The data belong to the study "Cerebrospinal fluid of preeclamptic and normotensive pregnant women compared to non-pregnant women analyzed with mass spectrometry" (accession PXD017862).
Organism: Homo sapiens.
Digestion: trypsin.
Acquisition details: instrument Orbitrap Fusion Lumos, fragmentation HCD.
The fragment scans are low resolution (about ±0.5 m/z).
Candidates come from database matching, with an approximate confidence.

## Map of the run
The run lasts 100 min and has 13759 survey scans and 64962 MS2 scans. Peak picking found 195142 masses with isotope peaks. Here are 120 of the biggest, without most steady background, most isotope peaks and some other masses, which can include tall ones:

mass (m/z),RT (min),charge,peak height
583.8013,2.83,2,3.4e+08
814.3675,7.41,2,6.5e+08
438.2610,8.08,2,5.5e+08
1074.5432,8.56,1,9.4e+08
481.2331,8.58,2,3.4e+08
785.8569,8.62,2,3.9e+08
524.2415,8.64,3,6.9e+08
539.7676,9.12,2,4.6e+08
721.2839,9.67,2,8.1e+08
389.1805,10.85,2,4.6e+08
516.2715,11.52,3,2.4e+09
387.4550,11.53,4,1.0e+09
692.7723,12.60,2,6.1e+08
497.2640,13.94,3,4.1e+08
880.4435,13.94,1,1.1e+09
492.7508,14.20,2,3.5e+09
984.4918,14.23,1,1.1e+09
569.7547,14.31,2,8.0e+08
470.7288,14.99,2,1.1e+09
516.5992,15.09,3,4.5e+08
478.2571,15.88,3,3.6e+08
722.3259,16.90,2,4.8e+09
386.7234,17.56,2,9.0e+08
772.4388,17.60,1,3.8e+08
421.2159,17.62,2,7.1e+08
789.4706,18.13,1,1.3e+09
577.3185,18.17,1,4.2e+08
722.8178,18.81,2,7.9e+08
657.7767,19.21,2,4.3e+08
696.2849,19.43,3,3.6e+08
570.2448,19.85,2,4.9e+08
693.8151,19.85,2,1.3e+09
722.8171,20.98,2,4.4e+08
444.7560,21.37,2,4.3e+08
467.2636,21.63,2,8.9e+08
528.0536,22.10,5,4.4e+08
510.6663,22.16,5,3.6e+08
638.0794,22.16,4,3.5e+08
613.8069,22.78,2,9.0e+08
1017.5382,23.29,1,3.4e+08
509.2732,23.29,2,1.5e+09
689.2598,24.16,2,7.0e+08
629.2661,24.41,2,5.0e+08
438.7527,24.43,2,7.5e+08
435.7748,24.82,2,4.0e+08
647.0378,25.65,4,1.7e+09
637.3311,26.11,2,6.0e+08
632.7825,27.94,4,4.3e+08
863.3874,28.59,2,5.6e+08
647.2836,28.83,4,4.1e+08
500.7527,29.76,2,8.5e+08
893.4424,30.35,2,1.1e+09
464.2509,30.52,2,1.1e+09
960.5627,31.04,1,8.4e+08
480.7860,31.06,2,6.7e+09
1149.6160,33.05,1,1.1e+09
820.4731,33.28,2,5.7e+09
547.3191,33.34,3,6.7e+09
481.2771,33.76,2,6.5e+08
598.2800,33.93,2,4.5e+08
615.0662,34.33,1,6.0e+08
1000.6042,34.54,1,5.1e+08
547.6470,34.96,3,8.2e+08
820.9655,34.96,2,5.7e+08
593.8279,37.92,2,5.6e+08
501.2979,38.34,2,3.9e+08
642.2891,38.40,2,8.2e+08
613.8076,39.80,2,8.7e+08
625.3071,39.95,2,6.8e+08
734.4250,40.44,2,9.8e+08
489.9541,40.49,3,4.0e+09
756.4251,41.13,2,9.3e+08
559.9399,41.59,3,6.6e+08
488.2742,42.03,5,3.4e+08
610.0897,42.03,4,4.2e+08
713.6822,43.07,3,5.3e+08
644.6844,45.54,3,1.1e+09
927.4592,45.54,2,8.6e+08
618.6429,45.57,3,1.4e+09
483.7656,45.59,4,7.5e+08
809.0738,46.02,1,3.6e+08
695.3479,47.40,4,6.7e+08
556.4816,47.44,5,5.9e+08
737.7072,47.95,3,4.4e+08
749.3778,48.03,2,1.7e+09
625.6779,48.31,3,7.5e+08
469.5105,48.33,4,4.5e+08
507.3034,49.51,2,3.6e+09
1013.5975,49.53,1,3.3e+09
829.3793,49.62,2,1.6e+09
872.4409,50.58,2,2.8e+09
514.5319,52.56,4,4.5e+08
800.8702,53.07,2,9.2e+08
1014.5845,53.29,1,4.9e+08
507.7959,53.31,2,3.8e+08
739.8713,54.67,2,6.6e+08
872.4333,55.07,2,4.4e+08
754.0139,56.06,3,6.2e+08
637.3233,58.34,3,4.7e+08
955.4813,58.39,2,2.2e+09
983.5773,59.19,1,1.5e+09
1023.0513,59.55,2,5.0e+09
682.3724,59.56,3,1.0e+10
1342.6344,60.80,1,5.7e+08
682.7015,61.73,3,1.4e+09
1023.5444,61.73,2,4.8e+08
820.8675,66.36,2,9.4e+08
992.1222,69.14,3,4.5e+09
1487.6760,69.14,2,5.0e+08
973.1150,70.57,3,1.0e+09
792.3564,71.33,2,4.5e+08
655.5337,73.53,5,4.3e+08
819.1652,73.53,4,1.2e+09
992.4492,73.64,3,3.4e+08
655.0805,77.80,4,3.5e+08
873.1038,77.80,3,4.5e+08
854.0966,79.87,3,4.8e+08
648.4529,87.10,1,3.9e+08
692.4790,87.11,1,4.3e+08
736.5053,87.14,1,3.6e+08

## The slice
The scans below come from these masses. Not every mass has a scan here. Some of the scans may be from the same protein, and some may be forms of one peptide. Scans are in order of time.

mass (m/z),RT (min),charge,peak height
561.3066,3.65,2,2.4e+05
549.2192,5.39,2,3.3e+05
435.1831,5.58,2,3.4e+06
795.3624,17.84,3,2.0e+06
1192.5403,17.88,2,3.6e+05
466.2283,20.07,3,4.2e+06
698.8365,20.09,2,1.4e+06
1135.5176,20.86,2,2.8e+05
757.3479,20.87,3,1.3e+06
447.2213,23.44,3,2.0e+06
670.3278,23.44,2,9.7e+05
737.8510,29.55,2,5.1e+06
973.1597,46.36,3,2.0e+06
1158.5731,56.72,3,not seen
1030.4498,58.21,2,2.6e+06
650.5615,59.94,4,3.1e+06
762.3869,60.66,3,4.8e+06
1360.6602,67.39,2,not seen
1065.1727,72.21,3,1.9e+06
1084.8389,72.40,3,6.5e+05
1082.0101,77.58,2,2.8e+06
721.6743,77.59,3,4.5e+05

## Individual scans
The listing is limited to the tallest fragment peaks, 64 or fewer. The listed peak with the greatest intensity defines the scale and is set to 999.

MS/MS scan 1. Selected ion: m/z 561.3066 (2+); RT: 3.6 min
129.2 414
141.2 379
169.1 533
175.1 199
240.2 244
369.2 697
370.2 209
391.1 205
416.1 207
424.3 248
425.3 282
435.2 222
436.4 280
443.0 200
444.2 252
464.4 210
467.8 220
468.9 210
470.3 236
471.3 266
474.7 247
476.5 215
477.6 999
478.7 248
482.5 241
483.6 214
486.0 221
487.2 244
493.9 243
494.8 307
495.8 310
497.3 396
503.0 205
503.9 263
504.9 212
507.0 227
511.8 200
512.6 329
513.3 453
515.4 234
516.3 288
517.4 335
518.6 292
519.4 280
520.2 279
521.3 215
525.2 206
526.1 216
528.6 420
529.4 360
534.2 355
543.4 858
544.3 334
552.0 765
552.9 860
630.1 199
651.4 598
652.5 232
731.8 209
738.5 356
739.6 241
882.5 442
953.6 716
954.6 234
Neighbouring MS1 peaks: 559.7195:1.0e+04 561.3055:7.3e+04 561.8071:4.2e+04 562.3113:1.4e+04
Possible sequences:
- PAAGSSPGKPPR (0.99)
Interpreted peaks: a2+ (141.2) | b2+ (169.1) | y1+ (175.1) | b3+ (240.2) | y3+ (369.2) | y3+ isotope (370.2) | b6+ (471.3) | y10++ (477.6) | y4+ (497.3) | precursor-H2O++ (552.0) | y6+ (651.4) | y6+ isotope (652.5) | y7+ (738.5) | y9+ (882.5) | y10+ (953.6) | y10+ isotope (954.6)

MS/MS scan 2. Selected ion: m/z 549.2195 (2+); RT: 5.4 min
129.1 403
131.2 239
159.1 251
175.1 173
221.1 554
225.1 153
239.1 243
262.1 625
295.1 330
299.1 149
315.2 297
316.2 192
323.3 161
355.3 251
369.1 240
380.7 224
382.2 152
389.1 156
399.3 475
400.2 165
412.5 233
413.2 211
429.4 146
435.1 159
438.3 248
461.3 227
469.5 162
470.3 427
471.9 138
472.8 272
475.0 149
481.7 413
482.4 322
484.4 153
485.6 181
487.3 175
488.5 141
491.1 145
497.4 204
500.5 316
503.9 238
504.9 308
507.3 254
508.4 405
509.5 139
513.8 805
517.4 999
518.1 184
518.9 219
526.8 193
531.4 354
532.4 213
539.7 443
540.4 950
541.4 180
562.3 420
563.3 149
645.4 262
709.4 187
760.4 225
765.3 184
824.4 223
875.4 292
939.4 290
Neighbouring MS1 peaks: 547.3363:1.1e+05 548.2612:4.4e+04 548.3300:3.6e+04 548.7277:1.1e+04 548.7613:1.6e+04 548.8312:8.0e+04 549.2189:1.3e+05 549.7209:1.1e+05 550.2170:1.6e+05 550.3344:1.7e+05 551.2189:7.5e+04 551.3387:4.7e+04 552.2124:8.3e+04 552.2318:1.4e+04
Possible sequences:
- ASN[Deamidated]DM[Oxidation]YHSR (0.99)
Interpreted peaks: a2+ (131.2) | b2+ (159.1) | y1+ (175.1) | y2+ (262.1) | y5++ (355.3) | y3-NH3+ (382.2) | b4+ (389.1) | y3+ (399.3) | y3+ isotope (400.2) | y7++ (470.3) | y8++ (513.8) | precursor-H2O++ (540.4) | y4+ (562.3) | y4+ isotope (563.3) | y5+ (709.4) | y6+ (824.4) | y7+ (939.4)

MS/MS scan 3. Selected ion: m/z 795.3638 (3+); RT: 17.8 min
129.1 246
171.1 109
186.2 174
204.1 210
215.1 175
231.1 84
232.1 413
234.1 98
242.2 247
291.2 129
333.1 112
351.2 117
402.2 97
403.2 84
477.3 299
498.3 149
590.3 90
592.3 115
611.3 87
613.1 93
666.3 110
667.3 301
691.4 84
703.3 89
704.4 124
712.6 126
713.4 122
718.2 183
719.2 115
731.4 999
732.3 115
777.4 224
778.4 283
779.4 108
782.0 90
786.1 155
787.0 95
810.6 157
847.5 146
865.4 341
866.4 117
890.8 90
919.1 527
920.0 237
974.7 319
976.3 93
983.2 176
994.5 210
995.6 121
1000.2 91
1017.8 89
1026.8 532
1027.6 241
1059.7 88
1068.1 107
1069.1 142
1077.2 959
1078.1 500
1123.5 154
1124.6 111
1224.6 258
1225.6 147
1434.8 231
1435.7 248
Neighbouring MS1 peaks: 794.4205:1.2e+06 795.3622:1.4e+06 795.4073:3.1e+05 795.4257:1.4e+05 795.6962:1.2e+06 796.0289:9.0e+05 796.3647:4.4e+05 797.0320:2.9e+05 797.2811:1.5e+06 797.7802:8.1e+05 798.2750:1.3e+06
Possible sequences:
- AC[Carbamidomethyl]TSQGC[Carbamidomethyl]GKPITEESSTLGEGSK (0.99)
Interpreted peaks: y1-H2O+ (129.1) | a2+ (204.1) | b2+ (232.1) | y2+ (234.1) | y3+ (291.2) | b3+ (333.1) | b4-H2O+ or y4-H2O+ (402.2) | y5+ (477.3) | y6+ (590.3) | y12++ or y18+++ (613.1) | y7+ (691.4) | y14++ (718.2) | y8+ (778.4) | y8+ isotope (779.4) | y15++ (782.0) | y16++ (810.6) | b16++ or y9-H2O+ (847.5) | y9+ (865.4) | y9+ isotope (866.4) | y17++ (890.8) | y18++ (919.1) | y19++ or b19++ (983.2) | y10+ (994.5) | y10+ isotope (995.6) | y20++ (1026.8) | y21++ (1077.2) | y11+ (1123.5) | y11+ isotope (1124.6) | y12+ (1224.6) | y12+ isotope (1225.6) | y14+ (1434.8) | y14+ isotope (1435.7)

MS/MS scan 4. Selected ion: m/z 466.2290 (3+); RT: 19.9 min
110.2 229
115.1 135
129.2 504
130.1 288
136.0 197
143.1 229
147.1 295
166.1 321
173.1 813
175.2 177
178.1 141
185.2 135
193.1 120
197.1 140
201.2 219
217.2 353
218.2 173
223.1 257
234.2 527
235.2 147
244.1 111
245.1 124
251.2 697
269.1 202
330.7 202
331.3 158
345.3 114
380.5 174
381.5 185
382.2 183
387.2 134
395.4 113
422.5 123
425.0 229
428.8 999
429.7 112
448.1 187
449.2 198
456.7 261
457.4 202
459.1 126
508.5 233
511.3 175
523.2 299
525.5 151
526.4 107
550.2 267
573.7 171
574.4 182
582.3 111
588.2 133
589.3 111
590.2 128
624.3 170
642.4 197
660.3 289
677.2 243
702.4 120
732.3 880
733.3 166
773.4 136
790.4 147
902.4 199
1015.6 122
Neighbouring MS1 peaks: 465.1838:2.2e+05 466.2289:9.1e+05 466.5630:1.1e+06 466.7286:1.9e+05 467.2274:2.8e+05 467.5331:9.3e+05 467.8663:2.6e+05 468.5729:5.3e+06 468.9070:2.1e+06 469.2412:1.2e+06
Possible sequences:
- LHMLELHC[Carbamidomethyl]ESK (0.99)
Interpreted peaks: immonium H (110.2) | y1-H2O+ (129.2) | y1+ (147.1) | y2-NH3+ (217.2) | a2+ (223.1) | y2+ (234.2) | b2+ (251.2) | y5++ (330.7) | b3+ (382.2) | y6++ (387.2) | y10+++ or b7-H2O++ (428.8) | y8++ (508.5) | y4+ (523.2) | b9++ (582.3) | b5+ (624.3) | y10++ (642.4) | y5+ (660.3) | y6+ (773.4) | y7+ (902.4) | y8+ (1015.6)

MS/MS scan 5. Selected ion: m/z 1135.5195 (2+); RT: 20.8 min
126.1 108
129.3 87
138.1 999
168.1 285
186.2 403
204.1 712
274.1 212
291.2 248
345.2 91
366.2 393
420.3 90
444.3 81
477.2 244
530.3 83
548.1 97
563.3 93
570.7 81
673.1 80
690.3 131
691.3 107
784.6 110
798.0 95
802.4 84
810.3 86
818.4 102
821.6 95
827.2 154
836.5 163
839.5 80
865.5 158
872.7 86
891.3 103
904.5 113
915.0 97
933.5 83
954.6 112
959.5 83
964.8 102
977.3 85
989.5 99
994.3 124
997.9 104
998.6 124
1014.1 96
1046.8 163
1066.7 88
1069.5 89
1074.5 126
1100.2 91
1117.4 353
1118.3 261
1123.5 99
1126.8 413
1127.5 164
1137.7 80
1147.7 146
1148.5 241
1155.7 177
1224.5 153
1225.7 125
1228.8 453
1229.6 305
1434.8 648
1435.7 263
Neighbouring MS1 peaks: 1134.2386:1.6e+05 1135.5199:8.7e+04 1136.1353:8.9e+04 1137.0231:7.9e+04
Compared with scan 3, this peptide measures about 114.05 Da lighter. Recurring here: that scan's y3+, y5+, y9+, y10+, y11+, y12+ and y14+.
Possible sequences:
- ACTSQGCGKPITEESSTLGEGSK (0.99)
Interpreted peaks: y3-NH3+ (274.1) | y3+ (291.2) | b4-H2O+ (345.2) | y4+ (420.3) | y5+ (477.2) | b6-H2O+ (530.3) | b6+ (548.1) | b8-H2O+ (690.3) | b9-H2O+ (818.4) | b9+ (836.5) | y9+ (865.5) | b10+ (933.5) | y19++ (954.6) | y10+ (994.3) | y22++ (1100.2) | y11+ (1123.5) | precursor-H2O++ (1126.8) | b12+ (1147.7) | y12+ (1224.5) | y12+ isotope (1225.7) | y14+ (1434.8) | y14+ isotope (1435.7)

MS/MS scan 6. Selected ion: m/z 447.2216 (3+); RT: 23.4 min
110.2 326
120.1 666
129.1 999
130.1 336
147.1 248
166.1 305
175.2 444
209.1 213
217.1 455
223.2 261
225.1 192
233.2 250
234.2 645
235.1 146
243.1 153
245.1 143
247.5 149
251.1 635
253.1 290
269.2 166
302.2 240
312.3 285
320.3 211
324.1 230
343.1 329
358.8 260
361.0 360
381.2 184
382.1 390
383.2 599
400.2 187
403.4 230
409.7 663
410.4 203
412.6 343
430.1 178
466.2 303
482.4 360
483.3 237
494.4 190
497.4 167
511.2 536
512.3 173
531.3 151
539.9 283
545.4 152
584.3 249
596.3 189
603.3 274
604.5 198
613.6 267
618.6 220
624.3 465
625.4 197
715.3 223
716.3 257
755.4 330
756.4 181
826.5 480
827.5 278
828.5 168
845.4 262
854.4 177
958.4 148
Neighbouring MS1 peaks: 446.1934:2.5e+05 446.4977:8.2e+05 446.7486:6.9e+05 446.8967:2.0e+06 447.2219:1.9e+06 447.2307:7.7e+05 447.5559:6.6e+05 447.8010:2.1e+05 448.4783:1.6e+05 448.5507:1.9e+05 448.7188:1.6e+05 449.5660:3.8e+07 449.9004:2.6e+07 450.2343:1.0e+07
Compared with scan 4, this peptide measures about 57.02 Da lighter. Recurring here: scan 4's b2+, b3+, b5+, y1+ and y2+. Moved by the same mass, divided by the ion's charge: that scan's y4+ to 466.2, y5+ to 603.3, y5++ to 302.2, y6+ to 716.3, y6++ to 358.8.
Possible sequences:
- LHMLELHCESK (0.99)
Interpreted peaks: immonium H (110.2) | y1-H2O+ (129.1) | y1+ (147.1) | a2+ (223.2) | b2-H2O+ (233.2) | y2+ (234.2) | b2+ (251.1) | y5++ (302.2) | y6++ (358.8) | b3+ (382.1) | y10+++ (409.7) | y4+ (466.2) | y9++ (545.4) | y5+ (603.3) | b5+ (624.3) | b5+ isotope (625.4) | y6+ (716.3) | y7+ (845.4) | y8+ (958.4)

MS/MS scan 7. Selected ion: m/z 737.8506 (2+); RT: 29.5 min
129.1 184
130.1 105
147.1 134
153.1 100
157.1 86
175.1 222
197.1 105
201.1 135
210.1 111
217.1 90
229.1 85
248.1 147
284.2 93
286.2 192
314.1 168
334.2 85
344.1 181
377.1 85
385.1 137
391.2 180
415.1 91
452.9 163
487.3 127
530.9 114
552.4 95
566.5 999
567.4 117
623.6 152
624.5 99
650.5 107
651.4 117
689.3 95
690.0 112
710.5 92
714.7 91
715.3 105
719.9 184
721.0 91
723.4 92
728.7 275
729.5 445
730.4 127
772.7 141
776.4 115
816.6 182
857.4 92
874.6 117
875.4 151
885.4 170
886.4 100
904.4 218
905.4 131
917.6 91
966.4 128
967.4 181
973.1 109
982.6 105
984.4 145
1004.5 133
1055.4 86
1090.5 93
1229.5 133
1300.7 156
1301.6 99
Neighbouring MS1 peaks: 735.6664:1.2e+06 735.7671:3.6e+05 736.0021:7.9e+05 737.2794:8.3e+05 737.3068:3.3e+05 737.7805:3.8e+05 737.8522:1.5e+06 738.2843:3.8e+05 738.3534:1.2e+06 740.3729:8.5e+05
Possible sequences:
- PMDASVEEEGVRR (0.99)
Interpreted peaks: y1-H2O+ (157.1) | y1+ (175.1) | a2+ (201.1) | b2+ (229.1) | y2-NH3+ (314.1) | b3+ (344.1) | b4+ (415.1) | y4+ (487.3) | y9++ (530.9) | y10++ (566.5) | y12++ (689.3) | y7-NH3+ (857.4) | y7+ (874.6) | y11-NH3+ (1229.5) | b12+ (1300.7) | b12+ isotope (1301.6)

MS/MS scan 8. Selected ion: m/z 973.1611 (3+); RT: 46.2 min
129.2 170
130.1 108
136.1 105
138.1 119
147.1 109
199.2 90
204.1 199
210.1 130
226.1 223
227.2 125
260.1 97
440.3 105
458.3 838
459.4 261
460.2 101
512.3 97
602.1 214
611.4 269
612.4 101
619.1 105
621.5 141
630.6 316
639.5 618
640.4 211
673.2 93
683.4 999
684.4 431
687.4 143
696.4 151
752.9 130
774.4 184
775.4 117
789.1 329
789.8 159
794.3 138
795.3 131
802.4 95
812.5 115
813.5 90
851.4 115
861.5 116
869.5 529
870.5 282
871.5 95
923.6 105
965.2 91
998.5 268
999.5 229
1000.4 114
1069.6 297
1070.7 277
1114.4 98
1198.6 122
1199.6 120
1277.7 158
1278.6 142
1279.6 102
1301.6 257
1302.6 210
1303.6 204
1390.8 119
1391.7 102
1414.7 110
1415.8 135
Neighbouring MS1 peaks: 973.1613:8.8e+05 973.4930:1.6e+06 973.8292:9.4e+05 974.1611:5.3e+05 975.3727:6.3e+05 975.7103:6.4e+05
Possible sequences:
- KPQSAVYSTGSNGILLCEAEGEPQPTIK (0.99)
Interpreted peaks: y1-H2O+ (129.2) | immonium Y (136.1) | y1+ (147.1) | b2+ (226.1) | y2+ (260.1) | y4-H2O+ (440.3) | y4+ (458.3) | y4+ isotope (459.4) | b5+ (512.3) | b6+ (611.4) | b6+ isotope (612.4) | b13++ (639.5) | y6+ (683.4) | y6+ isotope (684.4) | b7+ (774.4) | b7+ isotope (775.4) | y7+ (812.5) | y8-H2O+ or b17-H2O++ (851.4) | b8+ (861.5) | y8+ (869.5) | y8+ isotope (870.5) | y9+ (998.5) | y10+ (1069.6) | y11+ (1198.6) | b13+ (1277.7) | b13+ isotope (1278.6) | y12+ (1301.6) | y12+ isotope (1302.6) | b14+ (1390.8) | b14+ isotope (1391.7) | y13+ (1414.7)

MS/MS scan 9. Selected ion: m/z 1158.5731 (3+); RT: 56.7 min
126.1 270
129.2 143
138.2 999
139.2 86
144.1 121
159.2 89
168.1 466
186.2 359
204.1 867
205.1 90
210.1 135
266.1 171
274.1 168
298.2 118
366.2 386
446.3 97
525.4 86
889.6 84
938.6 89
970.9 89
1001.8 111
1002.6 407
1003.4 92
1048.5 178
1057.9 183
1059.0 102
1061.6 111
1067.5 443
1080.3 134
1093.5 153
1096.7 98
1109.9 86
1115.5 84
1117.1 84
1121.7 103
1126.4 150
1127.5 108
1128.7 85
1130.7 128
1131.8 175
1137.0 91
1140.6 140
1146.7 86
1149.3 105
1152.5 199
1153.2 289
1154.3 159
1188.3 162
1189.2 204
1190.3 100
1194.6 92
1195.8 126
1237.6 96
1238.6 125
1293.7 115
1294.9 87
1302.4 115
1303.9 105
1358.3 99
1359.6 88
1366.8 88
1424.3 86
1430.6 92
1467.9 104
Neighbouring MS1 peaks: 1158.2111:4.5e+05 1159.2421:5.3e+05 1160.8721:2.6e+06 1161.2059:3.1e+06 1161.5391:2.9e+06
Possible sequences:
- WSGPLSLQEVDEQPQ[Deamidated]HPLHVTYAGAAVDELGK at M+1 (0.70)
- WSGPLSLQEVDEQ[Deamidated]PQHPLHVTYAGAAVDELGK at M+1 (0.10)
- WSGPLSLQEVDEQ[Deamidated]PQ[Deamidated]HPLHVTYAGAAVDELGK (0.10)
Interpreted peaks (first sequence): y2-H2O+ (186.2) | y2+ (204.1) | b2+ (274.1) | y7++ (366.2) | y4+ (446.3) | y17++ (889.6) | b26+++ (938.6) | y19++ (1002.6) | y29+++ (1048.5) | y30+++ (1067.5) | y11+ (1093.5) | precursor-H2O+++ (1152.5) | y12+ (1194.6) | y13+ (1293.7) | y13+ isotope (1294.9) | y25++ (1366.8) | y14+ (1430.6)

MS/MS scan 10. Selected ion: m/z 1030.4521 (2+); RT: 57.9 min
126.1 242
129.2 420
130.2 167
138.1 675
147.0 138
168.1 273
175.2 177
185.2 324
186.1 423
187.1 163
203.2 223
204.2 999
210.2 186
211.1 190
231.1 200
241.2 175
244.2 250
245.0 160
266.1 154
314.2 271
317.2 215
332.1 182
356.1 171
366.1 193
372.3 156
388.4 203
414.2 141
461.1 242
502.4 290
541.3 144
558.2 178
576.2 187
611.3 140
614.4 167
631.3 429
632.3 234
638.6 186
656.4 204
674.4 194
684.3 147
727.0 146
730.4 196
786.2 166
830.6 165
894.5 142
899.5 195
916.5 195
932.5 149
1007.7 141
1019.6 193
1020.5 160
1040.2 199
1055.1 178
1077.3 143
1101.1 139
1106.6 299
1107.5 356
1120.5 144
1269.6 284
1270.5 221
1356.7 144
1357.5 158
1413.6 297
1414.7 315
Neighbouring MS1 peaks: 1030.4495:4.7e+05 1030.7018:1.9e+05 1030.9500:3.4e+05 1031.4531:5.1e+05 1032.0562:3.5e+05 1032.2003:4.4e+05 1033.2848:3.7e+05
Possible sequences:
- TTEEDAGSYSCWVENAIGK (0.99)
Interpreted peaks: y1-H2O+ (129.2) | y1+ (147.0) | a2+ (175.2) | b2-H2O+ (185.2) | y2-H2O+ (186.1) | b2+ (203.2) | y2+ (204.2) | b3-H2O+ (314.2) | y3+ (317.2) | b3+ (332.1) | y4+ (388.4) | b4+ (461.1) | y5+ (502.4) | b5-H2O+ (558.2) | b5+ (576.2) | y6-NH3+ (614.4) | y6+ (631.3) | y6+ isotope (632.3) | y7+ (730.4) | y8-NH3+ (899.5) | y8+ (916.5) | y9+ (1019.6) | y9+ isotope (1020.5) | y10+ (1106.6) | y11+ (1269.6) | y11+ isotope (1270.5) | y12+ (1356.7) | y13+ (1413.6) | y13+ isotope (1414.7)

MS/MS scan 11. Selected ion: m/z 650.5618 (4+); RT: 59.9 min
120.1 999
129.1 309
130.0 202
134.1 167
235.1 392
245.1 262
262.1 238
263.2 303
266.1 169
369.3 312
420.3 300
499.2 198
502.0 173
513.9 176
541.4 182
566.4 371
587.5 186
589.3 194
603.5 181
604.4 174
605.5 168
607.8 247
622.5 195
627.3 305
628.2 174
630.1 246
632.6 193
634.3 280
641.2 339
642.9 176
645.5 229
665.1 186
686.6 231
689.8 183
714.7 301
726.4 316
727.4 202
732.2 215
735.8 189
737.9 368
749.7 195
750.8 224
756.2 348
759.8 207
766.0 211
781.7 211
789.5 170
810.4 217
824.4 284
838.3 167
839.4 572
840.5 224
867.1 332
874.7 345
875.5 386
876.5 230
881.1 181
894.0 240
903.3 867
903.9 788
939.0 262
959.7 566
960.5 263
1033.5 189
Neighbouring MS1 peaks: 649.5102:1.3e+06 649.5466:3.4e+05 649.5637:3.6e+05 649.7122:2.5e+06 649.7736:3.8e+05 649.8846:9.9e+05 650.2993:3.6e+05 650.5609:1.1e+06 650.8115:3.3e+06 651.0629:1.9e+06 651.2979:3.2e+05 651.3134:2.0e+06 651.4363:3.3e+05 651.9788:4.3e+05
Possible sequences:
- C[Carbamidomethyl]TASN[Deamidated]FLGTATHDFHVIVEEPPR (0.45)
Interpreted peaks: immonium F (120.1) | b2+ (262.1) | y3+ (369.3) | y7++ or b4+ (420.3) | y5+ (627.3) | y6+ (726.4) | y12++ (737.9) | y7+ (839.4) | y7+ isotope (840.5) | y15++ (874.7) | b16++ (881.1) | y16++ (903.3) | y17++ (959.7)

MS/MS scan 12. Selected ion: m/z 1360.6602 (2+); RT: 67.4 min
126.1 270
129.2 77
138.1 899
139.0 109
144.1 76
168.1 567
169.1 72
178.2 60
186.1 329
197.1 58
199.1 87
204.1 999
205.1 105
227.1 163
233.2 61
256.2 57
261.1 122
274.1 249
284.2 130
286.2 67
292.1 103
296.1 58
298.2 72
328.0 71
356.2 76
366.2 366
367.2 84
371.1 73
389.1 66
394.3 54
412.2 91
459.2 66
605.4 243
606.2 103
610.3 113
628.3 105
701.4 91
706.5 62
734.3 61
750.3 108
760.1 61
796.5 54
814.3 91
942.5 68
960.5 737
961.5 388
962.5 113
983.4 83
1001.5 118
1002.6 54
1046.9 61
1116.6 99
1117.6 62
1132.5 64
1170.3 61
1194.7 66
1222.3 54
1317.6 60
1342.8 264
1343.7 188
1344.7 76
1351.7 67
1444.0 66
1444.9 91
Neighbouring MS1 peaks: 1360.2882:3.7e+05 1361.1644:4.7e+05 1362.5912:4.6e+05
Possible sequences:
- GAGPESEPYIFQTPEGVPEQ[Deamidated]PTFLK at M+1 (0.85)
Interpreted peaks: b3-H2O+ (168.1) | b3+ (186.1) | b5-H2O+ (394.3) | b5+ (412.2) | y5+ (605.4) | y5+ isotope (606.2) | b7-H2O+ (610.3) | b7+ (628.3) | y6+ (734.3) | y8-H2O+ (942.5) | y8+ (960.5) | y8+ isotope (961.5) | b10-H2O+ (983.4) | b10+ (1001.5) | b10+ isotope (1002.6) | y10+ (1116.6) | y10+ isotope (1117.6) | y12+ (1342.8) | y12+ isotope (1343.7)

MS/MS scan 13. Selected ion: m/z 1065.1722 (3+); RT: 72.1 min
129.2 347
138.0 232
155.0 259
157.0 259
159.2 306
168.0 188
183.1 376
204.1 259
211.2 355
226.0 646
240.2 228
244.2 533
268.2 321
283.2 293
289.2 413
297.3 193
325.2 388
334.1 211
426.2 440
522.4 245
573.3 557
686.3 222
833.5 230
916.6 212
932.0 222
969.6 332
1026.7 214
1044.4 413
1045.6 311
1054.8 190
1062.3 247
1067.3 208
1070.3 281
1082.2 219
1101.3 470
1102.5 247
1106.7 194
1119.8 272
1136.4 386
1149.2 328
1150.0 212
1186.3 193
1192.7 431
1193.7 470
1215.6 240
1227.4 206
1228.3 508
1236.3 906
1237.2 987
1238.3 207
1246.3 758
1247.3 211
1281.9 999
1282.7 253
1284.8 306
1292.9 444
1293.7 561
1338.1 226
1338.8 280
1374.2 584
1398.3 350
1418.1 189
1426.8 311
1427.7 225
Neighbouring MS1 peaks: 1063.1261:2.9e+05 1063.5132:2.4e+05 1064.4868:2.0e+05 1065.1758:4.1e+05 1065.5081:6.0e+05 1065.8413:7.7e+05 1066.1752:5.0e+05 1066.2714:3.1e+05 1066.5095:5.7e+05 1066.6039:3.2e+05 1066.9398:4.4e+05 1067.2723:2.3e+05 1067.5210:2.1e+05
Possible sequences:
- GVSVGPILSSSASDIFCDNENGPNFLFHNR (0.99)
Interpreted peaks: a2+ (129.2) | b2+ (157.0) | b3+ (244.2) | y2+ (289.2) | b4-H2O+ (325.2) | y3+ (426.2) | y4+ (573.3) | y5+ (686.3) | y6+ (833.5) | b19-H2O++ (916.6) | y17++ (1026.7) | y8+ (1044.4) | y18++ (1070.3) | y20++ (1149.2) | y21++ (1192.7) | y10+ (1215.6) | y22++ (1236.3) | y23++ (1292.9)

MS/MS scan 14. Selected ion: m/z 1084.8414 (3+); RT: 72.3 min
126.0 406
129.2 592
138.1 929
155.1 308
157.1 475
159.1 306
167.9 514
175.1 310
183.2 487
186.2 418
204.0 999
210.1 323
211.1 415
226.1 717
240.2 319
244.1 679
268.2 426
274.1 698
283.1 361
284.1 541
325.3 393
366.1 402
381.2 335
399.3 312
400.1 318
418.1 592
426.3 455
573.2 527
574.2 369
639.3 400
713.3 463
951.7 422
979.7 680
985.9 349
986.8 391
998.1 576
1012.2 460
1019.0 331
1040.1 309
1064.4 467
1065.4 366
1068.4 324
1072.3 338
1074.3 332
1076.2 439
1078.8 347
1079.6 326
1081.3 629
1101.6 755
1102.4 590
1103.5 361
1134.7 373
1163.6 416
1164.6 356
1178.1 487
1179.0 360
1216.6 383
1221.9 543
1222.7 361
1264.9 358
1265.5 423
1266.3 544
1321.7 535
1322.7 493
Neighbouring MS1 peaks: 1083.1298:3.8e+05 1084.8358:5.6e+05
Possible sequences:
- GVSVGPILSSSASDIFC[Carbamidomethyl]DNEN[Deamidated]GPNFLFHNR at M+1 (0.85)
Interpreted peaks: a2+ (129.2) | b2+ (157.1) | y1+ (175.1) | b3+ (244.1) | b5+ (400.1) | y3+ (426.3) | y4+ (573.2) | y25+++ (951.7) | y16++ (998.1) | b21++ (1076.2) | precursor-H2O+++ (1078.8) | y9+ (1101.6) | y9+ isotope (1102.4) | y19++ (1134.7) | y20++ (1178.1) | y10+ (1216.6) | y21++ (1221.9) | y22++ (1265.5) | y23++ (1321.7)

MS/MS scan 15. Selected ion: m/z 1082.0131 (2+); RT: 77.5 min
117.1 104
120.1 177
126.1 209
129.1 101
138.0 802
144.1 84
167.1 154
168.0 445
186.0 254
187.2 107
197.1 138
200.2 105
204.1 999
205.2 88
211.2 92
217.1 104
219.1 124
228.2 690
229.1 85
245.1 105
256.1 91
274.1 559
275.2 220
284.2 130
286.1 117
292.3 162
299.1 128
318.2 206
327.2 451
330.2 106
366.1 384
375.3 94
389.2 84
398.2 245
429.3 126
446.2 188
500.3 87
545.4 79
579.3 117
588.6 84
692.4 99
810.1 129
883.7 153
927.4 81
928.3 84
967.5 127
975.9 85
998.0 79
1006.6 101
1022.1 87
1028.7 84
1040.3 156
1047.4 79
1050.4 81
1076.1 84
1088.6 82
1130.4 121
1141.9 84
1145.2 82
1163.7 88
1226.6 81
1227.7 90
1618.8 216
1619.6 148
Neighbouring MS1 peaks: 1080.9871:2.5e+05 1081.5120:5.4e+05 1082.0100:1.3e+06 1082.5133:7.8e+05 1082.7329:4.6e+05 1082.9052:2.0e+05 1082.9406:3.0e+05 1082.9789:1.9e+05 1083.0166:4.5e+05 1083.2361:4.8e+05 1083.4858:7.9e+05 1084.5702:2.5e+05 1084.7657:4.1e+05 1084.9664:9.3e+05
Possible sequences:
- VQVAFPFDEYFQIECEAK (0.90)
Interpreted peaks: immonium F (120.1) | y1-H2O+ (129.1) | a2+ or y2-H2O+ (200.2) | b2-NH3+ (211.2) | b2+ (228.2) | a3+ (299.1) | b3+ (327.2) | y3-NH3+ (330.2) | b4+ (398.2) | b5+ (545.4) | y5+ (579.3) | y6+ (692.4) | y13++ (810.1) | y14++ (883.7) | y8+ (967.5) | y9+ (1130.4) | y13+ (1618.8) | y13+ isotope (1619.6)

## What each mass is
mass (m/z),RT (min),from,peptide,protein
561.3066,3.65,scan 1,PAAGSSPGKPPR,CST3
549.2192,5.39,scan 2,ASN[Deamidated]DM[Oxidation]YHSR,CST3
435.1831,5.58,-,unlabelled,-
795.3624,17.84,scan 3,AC[Carbamidomethyl]TSQGC[Carbamidomethyl]GKPITEESSTLGEGSK,CHL1
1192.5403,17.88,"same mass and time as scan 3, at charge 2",AC[Carbamidomethyl]TSQGC[Carbamidomethyl]GKPITEESSTLGEGSK,CHL1
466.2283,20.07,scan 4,LHMLELHC[Carbamidomethyl]ESK,CHL1
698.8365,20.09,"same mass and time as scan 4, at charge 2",LHMLELHC[Carbamidomethyl]ESK,CHL1
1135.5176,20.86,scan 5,ACTSQGCGKPITEESSTLGEGSK,CHL1
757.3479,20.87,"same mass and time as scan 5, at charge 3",ACTSQGCGKPITEESSTLGEGSK,CHL1
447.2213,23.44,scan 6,LHMLELHCESK,CHL1
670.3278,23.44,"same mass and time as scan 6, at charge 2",LHMLELHCESK,CHL1
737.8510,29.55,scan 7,PMDASVEEEGVRR,CST3
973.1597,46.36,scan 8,KPQSAVYSTGSNGILLCEAEGEPQPTIK,CHL1
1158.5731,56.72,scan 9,WSGPLSLQEVDEQPQ[Deamidated]HPLHVTYAGAAVDELGK at M+1 (uncertain),PEBP1
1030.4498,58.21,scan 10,TTEEDAGSYSCWVENAIGK,CHL1
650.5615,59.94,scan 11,C[Carbamidomethyl]TASN[Deamidated]FLGTATHDFHVIVEEPPR (only a guess),"CHL1, if the peptide is right"
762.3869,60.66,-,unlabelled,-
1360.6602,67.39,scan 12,GAGPESEPYIFQTPEGVPEQ[Deamidated]PTFLK at M+1,CHL1
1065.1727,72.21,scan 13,GVSVGPILSSSASDIFCDNENGPNFLFHNR,CRTAC1
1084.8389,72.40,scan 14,GVSVGPILSSSASDIFC[Carbamidomethyl]DNEN[Deamidated]GPNFLFHNR at M+1,CRTAC1
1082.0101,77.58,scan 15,VQVAFPFDEYFQIECEAK,CHL1
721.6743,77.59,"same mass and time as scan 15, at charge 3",VQVAFPFDEYFQIECEAK,CHL1

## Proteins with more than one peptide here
- Scans 1, 2 and 7: 3 peptides of Cystatin-C (CST3, P01034). These scans cover residues 23-34, 39-51 and 63-71 of its 146 residues.
- Scans 3, 4, 5, 6, 8, 10, 12 and 15: 6 peptides of Neural cell adhesion molecule L1-like protein (CHL1, O00533). These scans cover residues 43-60, 336-363, 484-502, 529-539, 899-923 and 995-1017 of its 1208 residues. Scan 11 may belong here too.